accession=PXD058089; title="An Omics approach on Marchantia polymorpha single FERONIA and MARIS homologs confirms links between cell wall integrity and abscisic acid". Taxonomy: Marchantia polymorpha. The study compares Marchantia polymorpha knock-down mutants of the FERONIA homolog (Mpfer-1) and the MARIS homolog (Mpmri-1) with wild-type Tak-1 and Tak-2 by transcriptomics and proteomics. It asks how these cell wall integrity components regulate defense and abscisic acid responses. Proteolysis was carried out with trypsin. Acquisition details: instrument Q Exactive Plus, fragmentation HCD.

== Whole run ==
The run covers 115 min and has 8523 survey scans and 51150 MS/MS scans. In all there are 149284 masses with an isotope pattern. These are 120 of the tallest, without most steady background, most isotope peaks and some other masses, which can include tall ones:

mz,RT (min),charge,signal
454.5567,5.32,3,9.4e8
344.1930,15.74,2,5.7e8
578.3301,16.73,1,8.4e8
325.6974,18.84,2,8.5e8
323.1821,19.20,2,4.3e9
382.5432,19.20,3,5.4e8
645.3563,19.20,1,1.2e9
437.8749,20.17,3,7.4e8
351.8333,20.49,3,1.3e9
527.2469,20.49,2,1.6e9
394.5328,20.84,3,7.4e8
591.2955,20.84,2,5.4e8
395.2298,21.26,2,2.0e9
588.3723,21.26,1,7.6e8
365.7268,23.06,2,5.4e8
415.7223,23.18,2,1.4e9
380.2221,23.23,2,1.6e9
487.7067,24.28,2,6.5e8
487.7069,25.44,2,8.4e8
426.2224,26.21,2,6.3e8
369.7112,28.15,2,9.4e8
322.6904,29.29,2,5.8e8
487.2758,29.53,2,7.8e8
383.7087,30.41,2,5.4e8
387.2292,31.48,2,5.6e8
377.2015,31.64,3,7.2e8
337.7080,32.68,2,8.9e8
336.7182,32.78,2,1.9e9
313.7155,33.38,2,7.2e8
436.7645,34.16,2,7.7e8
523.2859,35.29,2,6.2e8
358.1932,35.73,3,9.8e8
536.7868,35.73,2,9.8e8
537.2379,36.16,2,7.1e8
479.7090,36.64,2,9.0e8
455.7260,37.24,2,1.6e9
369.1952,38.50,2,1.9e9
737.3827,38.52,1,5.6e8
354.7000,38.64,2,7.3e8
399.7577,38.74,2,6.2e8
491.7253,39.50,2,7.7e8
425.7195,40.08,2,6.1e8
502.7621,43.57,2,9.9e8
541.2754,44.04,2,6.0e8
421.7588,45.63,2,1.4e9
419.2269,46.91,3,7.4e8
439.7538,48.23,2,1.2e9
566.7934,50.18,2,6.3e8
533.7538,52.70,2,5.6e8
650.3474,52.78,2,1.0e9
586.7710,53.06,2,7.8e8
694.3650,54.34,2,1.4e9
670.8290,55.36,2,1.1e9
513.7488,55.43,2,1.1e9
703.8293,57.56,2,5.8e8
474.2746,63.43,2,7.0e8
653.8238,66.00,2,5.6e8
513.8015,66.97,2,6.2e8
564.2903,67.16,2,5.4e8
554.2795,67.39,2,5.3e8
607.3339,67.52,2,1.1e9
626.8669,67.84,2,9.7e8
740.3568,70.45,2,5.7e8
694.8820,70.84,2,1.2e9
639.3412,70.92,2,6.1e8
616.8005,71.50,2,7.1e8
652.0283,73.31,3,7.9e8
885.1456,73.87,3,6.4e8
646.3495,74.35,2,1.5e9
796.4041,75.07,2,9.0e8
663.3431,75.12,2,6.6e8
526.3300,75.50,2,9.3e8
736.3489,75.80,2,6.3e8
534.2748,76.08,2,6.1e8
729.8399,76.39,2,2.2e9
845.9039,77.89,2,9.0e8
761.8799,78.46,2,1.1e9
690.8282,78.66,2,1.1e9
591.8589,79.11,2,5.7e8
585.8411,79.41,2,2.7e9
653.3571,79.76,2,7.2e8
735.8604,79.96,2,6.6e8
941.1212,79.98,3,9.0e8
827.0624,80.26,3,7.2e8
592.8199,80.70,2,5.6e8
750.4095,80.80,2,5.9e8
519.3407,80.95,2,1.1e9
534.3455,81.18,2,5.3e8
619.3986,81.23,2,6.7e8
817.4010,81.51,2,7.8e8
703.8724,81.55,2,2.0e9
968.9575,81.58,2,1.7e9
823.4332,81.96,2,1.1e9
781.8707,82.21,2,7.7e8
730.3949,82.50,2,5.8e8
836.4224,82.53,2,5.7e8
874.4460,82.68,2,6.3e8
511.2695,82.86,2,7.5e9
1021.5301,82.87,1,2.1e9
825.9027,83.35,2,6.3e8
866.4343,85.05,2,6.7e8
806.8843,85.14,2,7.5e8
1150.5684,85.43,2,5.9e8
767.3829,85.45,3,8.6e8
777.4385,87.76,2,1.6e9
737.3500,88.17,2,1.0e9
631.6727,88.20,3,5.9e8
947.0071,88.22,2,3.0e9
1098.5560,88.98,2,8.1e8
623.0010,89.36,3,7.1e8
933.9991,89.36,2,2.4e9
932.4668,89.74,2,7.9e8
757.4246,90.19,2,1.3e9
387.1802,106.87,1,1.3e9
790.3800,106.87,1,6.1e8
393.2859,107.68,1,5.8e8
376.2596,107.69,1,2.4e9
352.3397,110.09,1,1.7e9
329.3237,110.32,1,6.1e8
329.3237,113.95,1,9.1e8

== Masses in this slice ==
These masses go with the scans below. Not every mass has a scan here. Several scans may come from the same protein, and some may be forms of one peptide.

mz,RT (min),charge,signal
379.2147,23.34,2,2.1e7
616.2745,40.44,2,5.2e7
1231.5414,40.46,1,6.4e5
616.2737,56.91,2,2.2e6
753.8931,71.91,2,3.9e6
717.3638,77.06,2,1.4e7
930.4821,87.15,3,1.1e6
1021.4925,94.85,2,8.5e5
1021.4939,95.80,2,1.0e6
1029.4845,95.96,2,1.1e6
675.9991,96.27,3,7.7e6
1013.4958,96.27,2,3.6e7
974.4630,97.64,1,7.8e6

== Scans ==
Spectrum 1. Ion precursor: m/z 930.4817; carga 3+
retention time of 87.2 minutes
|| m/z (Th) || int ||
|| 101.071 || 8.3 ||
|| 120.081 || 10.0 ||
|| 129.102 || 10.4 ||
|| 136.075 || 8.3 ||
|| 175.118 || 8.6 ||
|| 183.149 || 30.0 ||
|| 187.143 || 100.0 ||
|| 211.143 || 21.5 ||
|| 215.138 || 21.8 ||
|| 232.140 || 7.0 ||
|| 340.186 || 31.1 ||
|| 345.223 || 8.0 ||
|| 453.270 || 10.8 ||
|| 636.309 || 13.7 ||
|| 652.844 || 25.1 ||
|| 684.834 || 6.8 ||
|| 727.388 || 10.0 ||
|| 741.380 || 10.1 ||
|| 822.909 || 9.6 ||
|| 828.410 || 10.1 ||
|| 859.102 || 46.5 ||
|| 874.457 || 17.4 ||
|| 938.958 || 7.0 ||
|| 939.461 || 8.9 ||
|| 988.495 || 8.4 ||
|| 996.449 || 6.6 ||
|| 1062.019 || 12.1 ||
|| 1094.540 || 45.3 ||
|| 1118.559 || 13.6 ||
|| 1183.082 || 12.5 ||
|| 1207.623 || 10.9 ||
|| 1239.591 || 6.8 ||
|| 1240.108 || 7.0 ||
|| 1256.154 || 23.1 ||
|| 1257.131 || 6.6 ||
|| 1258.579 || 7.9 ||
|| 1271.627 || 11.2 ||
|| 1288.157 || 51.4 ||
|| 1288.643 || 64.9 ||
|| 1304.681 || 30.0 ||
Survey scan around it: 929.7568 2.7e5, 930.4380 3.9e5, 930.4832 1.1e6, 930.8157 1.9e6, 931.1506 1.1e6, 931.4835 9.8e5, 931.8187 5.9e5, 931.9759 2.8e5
Proposed peptides:
1) TIPLEIM(ox)VEGEKEPIYGGTLEELGR [99%]
Source protein: peptidylprolyl isomerase (AXG93_3818s1590, A0A176VH22)
Identified fragments: 136.075: imm Y, 175.118: y1+, 183.149: internal-IP-CO, 187.143: a2+, 211.143: internal-IP, 215.138: b2+, 232.140: y2+, 340.186: internal-PLE, 345.223: y3+, 453.270: internal-IPLE, 652.844: y12++, 859.102: y23+++, 874.457: y8+, 938.958: y17++, 939.461: y17++ isotope, 988.495: y18++, 1062.019: y19++, 1094.540: y10+, 1118.559: y20++, 1183.082: y21++, 1207.623: y11+, 1256.154: y23-CH4SO++, 1288.157: y23++, 1304.681: y12+

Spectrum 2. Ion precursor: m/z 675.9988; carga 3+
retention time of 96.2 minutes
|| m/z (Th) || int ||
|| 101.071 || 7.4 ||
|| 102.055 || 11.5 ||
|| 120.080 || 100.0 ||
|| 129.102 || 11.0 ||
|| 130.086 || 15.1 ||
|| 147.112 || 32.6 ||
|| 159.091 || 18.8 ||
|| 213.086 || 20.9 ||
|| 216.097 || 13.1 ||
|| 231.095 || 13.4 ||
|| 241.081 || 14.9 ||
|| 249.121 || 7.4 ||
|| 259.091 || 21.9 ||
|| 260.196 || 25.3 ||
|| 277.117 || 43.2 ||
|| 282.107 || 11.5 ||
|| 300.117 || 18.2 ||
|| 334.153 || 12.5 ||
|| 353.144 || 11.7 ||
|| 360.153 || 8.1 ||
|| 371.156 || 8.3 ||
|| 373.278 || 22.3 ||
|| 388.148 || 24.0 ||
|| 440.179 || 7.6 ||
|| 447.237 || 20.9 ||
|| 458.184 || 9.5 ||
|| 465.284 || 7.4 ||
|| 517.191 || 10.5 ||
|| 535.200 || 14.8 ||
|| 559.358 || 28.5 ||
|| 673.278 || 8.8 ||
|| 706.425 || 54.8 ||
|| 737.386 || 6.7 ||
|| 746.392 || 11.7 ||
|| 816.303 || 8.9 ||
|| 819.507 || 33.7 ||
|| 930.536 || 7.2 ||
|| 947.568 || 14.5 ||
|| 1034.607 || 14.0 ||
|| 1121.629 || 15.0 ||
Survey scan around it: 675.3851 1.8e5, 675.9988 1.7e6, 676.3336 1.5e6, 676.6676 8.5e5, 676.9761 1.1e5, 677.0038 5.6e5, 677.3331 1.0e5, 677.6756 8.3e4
Proposed peptides:
1) EEFEPDSASSQIFWLLK [99%]
Source protein: peptidylprolyl isomerase (AXG93_3818s1590, A0A176VH22)
Identified fragments: 101.071: imm Q, 102.055: a1+, 120.080: imm F, 129.102: y1-H2O+, 130.086: y1-NH3+, 147.112: y1+, 159.091: imm W, 213.086: internal-PD, 216.097: internal-SQ, 231.095: a2+, 241.081: b2-H2O+, 249.121: internal-EF-CO, 259.091: b2+, 260.196: y2+, 277.117: internal-EF, 282.107: internal-PDS-H2O, 300.117: internal-PDS, 334.153: internal-FW, 371.156: internal-PDSA, 373.278: y3+, 388.148: b3-H2O+, 447.237: internal-IFW, 458.184: internal-PDSAS, 517.191: b4-H2O+, 535.200: b4+, 559.358: y4+, 706.425: y5+, 737.386: y13-H2O++, 746.392: y13++, 816.303: b7-H2O+, 819.507: y6+, 930.536: y7-NH3+, 947.568: y7+, 1034.607: y8+, 1121.629: y9+

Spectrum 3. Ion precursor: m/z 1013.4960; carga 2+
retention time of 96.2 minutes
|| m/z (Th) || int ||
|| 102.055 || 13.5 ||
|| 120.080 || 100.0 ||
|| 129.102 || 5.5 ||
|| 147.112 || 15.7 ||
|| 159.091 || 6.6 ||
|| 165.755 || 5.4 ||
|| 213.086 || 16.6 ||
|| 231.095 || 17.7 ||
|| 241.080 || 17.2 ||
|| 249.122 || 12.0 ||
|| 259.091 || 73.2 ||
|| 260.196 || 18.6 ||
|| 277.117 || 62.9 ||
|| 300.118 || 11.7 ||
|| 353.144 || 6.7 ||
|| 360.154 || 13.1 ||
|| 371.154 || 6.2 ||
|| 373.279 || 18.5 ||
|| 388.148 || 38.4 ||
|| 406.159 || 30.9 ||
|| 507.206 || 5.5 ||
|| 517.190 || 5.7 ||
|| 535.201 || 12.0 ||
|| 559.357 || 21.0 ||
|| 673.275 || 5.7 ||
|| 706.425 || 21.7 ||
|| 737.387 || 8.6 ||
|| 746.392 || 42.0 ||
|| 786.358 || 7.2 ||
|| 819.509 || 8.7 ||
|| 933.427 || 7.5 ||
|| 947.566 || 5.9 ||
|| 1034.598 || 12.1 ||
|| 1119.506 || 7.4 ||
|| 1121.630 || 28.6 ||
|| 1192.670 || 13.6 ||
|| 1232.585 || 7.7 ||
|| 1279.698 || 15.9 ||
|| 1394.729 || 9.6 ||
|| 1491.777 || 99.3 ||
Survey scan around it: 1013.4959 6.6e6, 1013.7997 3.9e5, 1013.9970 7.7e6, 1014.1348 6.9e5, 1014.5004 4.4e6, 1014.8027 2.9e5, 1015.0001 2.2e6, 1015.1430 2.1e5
Same neutral mass as scan 2, in a different charge state and at about the same time. Shared peaks include that scan's y3+, y4+, y5+, y6+, y7+, y8+, y9+ and y13++.
Proposed peptides:
1) EEFEPDSASSQIFWLLK [99%]
Source protein: peptidylprolyl isomerase (AXG93_3818s1590, A0A176VH22)
Identified fragments: 102.055: a1+, 120.080: imm F, 129.102: y1-H2O+, 147.112: y1+, 159.091: imm W, 213.086: internal-PD, 231.095: a2+, 241.080: b2-H2O+, 249.122: internal-EF-CO, 259.091: b2+, 260.196: y2+, 277.117: internal-EF, 300.118: internal-PDS, 371.154: internal-PDSA, 373.279: y3+, 388.148: b3-H2O+, 406.159: b3+, 507.206: a4+, 517.190: b4-H2O+, 535.201: b4+, 559.357: y4+, 706.425: y5+, 737.387: y13-H2O++, 746.392: y13++, 819.509: y6+, 947.566: y7+, 1034.598: y8+, 1121.630: y9+, 1192.670: y10+, 1279.698: y11+, 1394.729: y12+, 1491.777: y13+

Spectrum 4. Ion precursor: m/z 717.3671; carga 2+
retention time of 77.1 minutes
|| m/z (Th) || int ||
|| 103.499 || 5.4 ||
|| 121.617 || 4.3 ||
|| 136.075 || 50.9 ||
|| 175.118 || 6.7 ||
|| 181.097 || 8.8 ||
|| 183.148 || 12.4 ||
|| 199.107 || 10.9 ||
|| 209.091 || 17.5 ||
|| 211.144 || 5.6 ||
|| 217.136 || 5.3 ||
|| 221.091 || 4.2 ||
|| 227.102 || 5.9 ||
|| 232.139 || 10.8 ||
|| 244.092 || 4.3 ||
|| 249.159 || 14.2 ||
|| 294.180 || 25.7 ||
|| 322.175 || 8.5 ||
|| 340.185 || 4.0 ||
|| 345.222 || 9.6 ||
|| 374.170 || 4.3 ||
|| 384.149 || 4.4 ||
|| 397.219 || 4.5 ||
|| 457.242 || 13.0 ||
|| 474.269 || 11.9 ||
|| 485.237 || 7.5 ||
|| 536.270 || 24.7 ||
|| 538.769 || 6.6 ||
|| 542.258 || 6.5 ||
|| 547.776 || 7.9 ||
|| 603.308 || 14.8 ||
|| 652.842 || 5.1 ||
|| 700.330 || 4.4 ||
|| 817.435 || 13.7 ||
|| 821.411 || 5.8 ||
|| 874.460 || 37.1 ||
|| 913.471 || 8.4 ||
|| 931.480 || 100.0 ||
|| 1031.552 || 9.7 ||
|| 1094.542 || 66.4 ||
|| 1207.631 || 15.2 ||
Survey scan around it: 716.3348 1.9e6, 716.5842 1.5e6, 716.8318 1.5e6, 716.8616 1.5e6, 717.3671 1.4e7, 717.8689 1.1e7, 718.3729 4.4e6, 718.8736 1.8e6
Compared with scan 1, this peptide measures about 1355.70 Da lighter. The peaks in common include scan 1's y1+, y2+, y3+, y8+, y10+, y11+ and y12++.
Proposed peptides:
1) EPIYGGTLEELGR [99%]
Source protein: peptidylprolyl isomerase (AXG93_3818s1590, A0A176VH22)
Identified fragments: 136.075: imm Y, 175.118: y1+, 183.148: internal-PI-CO, 199.107: a2+, 209.091: b2-H2O+, 211.144: internal-PI, 221.091: internal-YG, 227.102: b2+, 232.139: y2+, 322.175: b3-H2O+, 340.185: b3+, 345.222: y3+, 457.242: y4-NH3+, 474.269: y4+, 485.237: b4-H2O+, 538.769: y10-H2O++, 542.258: b5-H2O+, 547.776: y10++, 603.308: y5+, 652.842: y12++, 700.330: b7-H2O+, 817.435: y7+, 874.460: y8+, 913.471: y9-H2O+, 931.480: y9+, 1094.542: y10+, 1207.631: y11+
Likely co-fragmented peptide: GGEGTPIWVPYEK [z=2] - 244.092: b3+, 536.270: y4+, 821.411: y6+, 1031.552: y8+

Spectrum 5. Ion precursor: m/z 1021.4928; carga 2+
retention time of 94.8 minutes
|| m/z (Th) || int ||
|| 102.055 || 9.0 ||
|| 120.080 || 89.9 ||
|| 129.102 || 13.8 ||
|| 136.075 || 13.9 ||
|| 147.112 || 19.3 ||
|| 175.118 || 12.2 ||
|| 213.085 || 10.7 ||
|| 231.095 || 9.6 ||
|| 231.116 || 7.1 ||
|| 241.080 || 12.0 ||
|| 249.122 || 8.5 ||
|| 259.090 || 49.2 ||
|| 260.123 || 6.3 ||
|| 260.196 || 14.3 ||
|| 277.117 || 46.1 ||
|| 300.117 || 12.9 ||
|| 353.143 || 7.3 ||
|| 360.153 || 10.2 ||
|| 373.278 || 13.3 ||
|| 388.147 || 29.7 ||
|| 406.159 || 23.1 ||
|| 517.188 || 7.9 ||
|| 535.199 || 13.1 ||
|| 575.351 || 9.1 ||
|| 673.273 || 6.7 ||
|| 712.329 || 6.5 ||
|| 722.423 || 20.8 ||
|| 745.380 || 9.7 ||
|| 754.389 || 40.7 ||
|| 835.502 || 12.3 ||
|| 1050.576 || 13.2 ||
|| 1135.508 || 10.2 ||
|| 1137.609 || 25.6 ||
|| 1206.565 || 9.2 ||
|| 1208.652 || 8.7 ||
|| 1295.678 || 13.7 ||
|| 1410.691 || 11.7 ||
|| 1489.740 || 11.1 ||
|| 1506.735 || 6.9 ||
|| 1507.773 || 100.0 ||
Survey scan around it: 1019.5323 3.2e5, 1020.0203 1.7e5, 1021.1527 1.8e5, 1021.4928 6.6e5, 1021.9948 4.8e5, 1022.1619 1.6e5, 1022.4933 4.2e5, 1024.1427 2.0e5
Relative to scan 3, this peptide measures about 15.99 Da heavier. Recurring here: scan 3's b2+, b3+, b4+, y1+, y2+ and y3+. Shifted by that mass: that scan's y4+ to 575.351, y5+ to 722.423, y6+ to 835.502, y9+ to 1137.609, y10+ to 1208.652.
Proposed peptides:
1) EEFEPDSASSQIFW(ox)LLK [90%]
Source protein: peptidylprolyl isomerase (AXG93_3818s1590, A0A176VH22)
Identified fragments: 102.055: a1+, 120.080: imm F, 129.102: y1-H2O+, 147.112: y1+, 213.085: internal-PD, 231.095: a2+, 241.080: b2-H2O+, 249.122: internal-EF-CO, 259.090: b2+, 260.196: y2+, 277.117: internal-EF, 300.117: internal-PDS, 373.278: y3+, 388.147: b3-H2O+, 406.159: b3+, 517.188: b4-H2O+, 535.199: b4+, 575.351: y4+, 722.423: y5+, 745.380: y13-H2O++, 754.389: y13++, 835.502: y6+, 1137.609: y9+, 1208.652: y10+, 1295.678: y11+, 1489.740: y13-H2O+, 1507.773: y13+

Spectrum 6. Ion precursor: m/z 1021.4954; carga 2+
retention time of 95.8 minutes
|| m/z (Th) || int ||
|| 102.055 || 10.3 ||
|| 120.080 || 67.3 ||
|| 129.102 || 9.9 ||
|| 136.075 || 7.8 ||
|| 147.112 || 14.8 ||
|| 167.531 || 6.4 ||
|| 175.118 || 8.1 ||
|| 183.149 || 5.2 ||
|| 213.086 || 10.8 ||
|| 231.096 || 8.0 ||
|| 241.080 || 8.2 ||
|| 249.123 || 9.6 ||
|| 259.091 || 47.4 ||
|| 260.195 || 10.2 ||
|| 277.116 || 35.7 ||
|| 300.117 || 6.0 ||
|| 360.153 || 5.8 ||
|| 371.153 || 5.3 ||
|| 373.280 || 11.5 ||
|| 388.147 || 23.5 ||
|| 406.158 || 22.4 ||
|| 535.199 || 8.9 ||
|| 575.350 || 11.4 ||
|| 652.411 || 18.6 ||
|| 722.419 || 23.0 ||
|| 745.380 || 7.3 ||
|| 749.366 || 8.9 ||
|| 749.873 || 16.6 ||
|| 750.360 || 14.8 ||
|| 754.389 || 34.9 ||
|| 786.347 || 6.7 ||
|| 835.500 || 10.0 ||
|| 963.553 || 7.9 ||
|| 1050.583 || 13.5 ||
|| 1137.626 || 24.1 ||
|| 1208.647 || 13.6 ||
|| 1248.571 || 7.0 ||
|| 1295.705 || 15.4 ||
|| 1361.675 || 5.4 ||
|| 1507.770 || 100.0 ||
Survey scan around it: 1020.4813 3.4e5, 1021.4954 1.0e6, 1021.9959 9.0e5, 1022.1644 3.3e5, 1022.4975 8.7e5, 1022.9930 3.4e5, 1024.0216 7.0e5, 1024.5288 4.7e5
The same precursor as scan 5. Recurring here: that scan's y4+, y5+, y6+, y9+, y10+, y11+, y13+ and y13++.
Proposed peptides:
1) EEFEPDSASSQIFW(ox)LLK [90%]
Source protein: peptidylprolyl isomerase (AXG93_3818s1590, A0A176VH22)
Identified fragments: 102.055: a1+, 120.080: imm F, 129.102: y1-H2O+, 147.112: y1+, 213.086: internal-PD, 231.096: a2+, 241.080: b2-H2O+, 249.123: internal-EF-CO, 259.091: b2+, 260.195: y2+, 277.116: internal-EF, 300.117: internal-PDS, 371.153: internal-PDSA, 373.280: y3+, 388.147: b3-H2O+, 406.158: b3+, 535.199: b4+, 575.350: y4+, 722.419: y5+, 745.380: y13-H2O++, 754.389: y13++, 835.500: y6+, 963.553: y7+, 1050.583: y8+, 1137.626: y9+, 1208.647: y10+, 1295.705: y11+, 1507.770: y13+

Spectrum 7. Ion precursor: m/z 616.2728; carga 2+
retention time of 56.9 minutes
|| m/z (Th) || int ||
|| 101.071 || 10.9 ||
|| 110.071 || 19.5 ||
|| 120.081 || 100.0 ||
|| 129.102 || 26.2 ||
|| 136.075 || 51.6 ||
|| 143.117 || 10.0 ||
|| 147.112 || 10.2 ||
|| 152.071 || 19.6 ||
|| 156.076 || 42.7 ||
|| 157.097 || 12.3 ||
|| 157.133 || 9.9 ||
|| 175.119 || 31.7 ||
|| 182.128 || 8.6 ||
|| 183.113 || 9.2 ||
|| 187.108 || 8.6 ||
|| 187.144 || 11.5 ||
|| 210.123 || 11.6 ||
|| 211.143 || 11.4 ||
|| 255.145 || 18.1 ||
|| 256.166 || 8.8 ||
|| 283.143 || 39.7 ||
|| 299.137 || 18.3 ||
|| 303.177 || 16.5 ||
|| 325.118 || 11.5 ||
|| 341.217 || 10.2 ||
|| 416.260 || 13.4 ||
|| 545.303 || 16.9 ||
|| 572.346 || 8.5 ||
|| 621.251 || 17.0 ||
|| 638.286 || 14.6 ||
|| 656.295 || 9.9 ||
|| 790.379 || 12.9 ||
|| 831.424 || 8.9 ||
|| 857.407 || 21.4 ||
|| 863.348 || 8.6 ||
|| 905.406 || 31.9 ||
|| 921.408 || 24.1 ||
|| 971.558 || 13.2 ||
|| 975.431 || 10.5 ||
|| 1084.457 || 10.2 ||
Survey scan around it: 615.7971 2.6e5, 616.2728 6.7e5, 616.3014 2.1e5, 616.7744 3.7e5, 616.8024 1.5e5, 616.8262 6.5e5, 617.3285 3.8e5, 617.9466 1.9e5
Proposed peptides:
1) FYDNM(ox)EIQR [99%]
Source protein: peptidylprolyl isomerase (AXG93_3818s1590, A0A176VH22)
Identified fragments: 101.071: imm Q, 120.081: imm F, 136.075: imm Y, 175.119: y1+, 283.143: a2+, 303.177: y2+, 416.260: y3+, 545.303: y4+, 857.407: y7-CH4SO+, 921.408: y7+

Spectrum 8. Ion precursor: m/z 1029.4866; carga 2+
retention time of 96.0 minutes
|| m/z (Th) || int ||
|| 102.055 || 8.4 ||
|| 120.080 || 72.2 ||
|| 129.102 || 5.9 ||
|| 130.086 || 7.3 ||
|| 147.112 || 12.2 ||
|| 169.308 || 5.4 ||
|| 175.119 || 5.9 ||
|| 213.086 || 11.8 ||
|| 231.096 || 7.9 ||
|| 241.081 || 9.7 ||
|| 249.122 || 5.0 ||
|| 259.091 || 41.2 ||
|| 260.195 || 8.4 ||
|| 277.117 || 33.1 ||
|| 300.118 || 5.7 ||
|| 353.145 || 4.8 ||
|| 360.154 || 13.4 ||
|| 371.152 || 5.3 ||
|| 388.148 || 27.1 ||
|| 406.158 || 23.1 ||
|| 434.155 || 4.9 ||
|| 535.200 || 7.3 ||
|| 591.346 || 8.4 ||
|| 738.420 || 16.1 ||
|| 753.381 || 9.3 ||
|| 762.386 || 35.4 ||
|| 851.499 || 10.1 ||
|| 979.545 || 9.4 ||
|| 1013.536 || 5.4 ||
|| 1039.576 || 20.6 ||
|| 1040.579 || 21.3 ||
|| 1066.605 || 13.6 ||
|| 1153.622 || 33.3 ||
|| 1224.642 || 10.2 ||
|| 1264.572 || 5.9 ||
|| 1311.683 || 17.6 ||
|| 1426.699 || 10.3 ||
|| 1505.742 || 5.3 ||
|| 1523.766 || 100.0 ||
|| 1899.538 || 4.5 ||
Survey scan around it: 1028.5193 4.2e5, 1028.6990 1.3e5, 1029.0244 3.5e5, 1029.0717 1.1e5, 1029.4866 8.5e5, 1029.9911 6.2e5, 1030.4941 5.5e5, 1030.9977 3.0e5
Compared with scan 3, this peptide measures about 31.98 Da heavier. The peaks in common include scan 3's b2+, b3+, b4+, y1+ and y2+. Shifted by that mass: scan 3's y4+ to 591.346, y5+ to 738.420, y6+ to 851.499, y7+ to 979.545, y9+ to 1153.622.
Proposed peptides:
1) EEFEPDSASSQIFW(diox)LLK [90%]
Source protein: peptidylprolyl isomerase (AXG93_3818s1590, A0A176VH22)
Identified fragments: 102.055: a1+, 120.080: imm F, 129.102: y1-H2O+, 130.086: y1-NH3+, 147.112: y1+, 213.086: internal-PD, 231.096: a2+, 241.081: b2-H2O+, 249.122: internal-EF-CO, 259.091: b2+, 260.195: y2+, 277.117: internal-EF, 300.118: internal-PDS, 371.152: internal-PDSA, 388.148: b3-H2O+, 406.158: b3+, 535.200: b4+, 591.346: y4+, 738.420: y5+, 753.381: y13-H2O++, 762.386: y13++, 851.499: y6+, 979.545: y7+, 1153.622: y9+, 1224.642: y10+, 1311.683: y11+, 1426.699: y12+, 1505.742: y13-H2O+, 1523.766: y13+

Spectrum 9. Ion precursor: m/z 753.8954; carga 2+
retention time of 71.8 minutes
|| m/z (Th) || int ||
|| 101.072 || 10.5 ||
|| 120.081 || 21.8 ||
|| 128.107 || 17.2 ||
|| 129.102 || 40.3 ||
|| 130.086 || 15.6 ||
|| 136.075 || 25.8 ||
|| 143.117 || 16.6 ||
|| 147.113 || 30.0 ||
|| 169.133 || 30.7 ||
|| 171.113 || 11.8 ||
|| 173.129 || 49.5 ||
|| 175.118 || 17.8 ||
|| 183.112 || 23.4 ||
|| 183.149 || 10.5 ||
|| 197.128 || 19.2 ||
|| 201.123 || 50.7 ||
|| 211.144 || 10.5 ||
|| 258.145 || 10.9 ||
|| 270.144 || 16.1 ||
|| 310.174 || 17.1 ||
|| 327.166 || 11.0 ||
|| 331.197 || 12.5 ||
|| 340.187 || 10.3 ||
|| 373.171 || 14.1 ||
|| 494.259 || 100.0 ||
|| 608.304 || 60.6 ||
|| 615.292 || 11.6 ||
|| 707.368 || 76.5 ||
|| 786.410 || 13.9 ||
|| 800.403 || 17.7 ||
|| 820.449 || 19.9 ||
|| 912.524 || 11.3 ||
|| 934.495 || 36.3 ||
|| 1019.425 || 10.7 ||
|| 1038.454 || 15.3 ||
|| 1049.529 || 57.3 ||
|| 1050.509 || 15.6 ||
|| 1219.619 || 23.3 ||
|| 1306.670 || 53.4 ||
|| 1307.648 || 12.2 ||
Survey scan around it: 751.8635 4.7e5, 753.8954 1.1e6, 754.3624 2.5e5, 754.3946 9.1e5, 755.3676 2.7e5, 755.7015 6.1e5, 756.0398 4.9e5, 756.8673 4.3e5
Proposed peptides:
1) VTSGLDNLVNPSYK [99%]
Source protein: peptidylprolyl isomerase (AXG93_3818s1590, A0A176VH22)
Identified fragments: 129.102: y1-H2O+, 130.086: y1-NH3+, 136.075: imm Y, 143.117: internal-GL-CO, 147.113: y1+, 171.113: internal-GL, 173.129: a2+, 183.112: b2-H2O+, 201.123: b2+, 258.145: internal-SGL, 270.144: b3-H2O+, 310.174: y2+, 327.166: b4-H2O+, 373.171: internal-SGLD, 494.259: y4+, 608.304: y5+, 707.368: y6+, 800.403: b8+, 820.449: y7+, 934.495: y8+, 1049.529: y9+, 1219.619: y11+, 1306.670: y12+

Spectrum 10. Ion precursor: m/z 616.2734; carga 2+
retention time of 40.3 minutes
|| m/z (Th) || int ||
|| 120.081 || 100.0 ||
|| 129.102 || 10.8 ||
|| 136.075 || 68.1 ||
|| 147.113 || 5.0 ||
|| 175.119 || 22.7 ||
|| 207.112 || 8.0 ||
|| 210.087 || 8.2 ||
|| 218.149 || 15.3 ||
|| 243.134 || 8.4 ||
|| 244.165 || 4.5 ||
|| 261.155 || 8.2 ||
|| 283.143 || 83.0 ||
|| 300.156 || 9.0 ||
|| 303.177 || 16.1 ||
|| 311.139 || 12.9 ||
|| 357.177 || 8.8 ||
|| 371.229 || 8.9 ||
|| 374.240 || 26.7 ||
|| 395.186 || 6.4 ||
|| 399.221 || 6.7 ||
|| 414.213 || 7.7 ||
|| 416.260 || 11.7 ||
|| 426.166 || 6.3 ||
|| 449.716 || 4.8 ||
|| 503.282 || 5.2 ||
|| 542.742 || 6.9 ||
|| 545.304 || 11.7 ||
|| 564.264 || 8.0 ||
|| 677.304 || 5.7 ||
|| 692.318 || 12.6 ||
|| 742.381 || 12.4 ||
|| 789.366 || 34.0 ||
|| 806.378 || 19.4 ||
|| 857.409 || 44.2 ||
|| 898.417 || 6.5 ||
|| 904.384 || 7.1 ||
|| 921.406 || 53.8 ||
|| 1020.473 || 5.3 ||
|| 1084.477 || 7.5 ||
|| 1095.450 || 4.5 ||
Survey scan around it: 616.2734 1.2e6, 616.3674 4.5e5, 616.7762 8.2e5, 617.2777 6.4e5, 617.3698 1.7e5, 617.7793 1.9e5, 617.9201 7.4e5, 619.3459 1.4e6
The same precursor as scan 7, but 17 min earlier. Shared peaks include scan 7's y1+, y2+, y3+, y4+ and y7+.
Proposed peptides:
1) FYDNM(ox)EIQR [99%]
Source protein: peptidylprolyl isomerase (AXG93_3818s1590, A0A176VH22)
Identified fragments: 120.081: imm F, 136.075: imm Y, 175.119: y1+, 243.134: internal-EI, 283.143: a2+, 303.177: y2+, 311.139: b2+, 395.186: y6-NH3++, 416.260: y3+, 426.166: b3+, 542.742: y8++, 545.304: y4+, 742.381: y6-CH4SO+, 789.366: y6-NH3+, 806.378: y6+, 857.409: y7-CH4SO+, 904.384: y7-NH3+, 921.406: y7+, 1020.473: y8-CH4SO+, 1084.477: y8+

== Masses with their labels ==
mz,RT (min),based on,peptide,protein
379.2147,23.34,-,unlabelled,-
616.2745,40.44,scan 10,FYDNM(ox)EIQR,peptidylprolyl isomerase (A0A176VH22)
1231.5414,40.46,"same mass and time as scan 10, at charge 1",FYDNM(ox)EIQR,peptidylprolyl isomerase (A0A176VH22)
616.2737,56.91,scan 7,FYDNM(ox)EIQR,peptidylprolyl isomerase (A0A176VH22)
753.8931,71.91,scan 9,VTSGLDNLVNPSYK,peptidylprolyl isomerase (A0A176VH22)
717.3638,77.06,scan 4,EPIYGGTLEELGR,peptidylprolyl isomerase (A0A176VH22)
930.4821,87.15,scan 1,TIPLEIM(ox)VEGEKEPIYGGTLEELGR,peptidylprolyl isomerase (A0A176VH22)
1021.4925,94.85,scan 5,EEFEPDSASSQIFW(ox)LLK,peptidylprolyl isomerase (A0A176VH22)
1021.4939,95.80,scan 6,EEFEPDSASSQIFW(ox)LLK,peptidylprolyl isomerase (A0A176VH22)
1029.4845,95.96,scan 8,EEFEPDSASSQIFW(diox)LLK,peptidylprolyl isomerase (A0A176VH22)
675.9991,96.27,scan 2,EEFEPDSASSQIFWLLK,peptidylprolyl isomerase (A0A176VH22)
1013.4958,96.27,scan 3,EEFEPDSASSQIFWLLK,peptidylprolyl isomerase (A0A176VH22)
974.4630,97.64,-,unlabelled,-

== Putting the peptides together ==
- Scans 1, 2, 3, 4, 5, 6, 7, 8, 9 and 10: 5 peptides of peptidylprolyl isomerase (AXG93_3818s1590, A0A176VH22). These scans cover residues 338-346, 374-398, 418-434 and 477-490 of its 494 residues.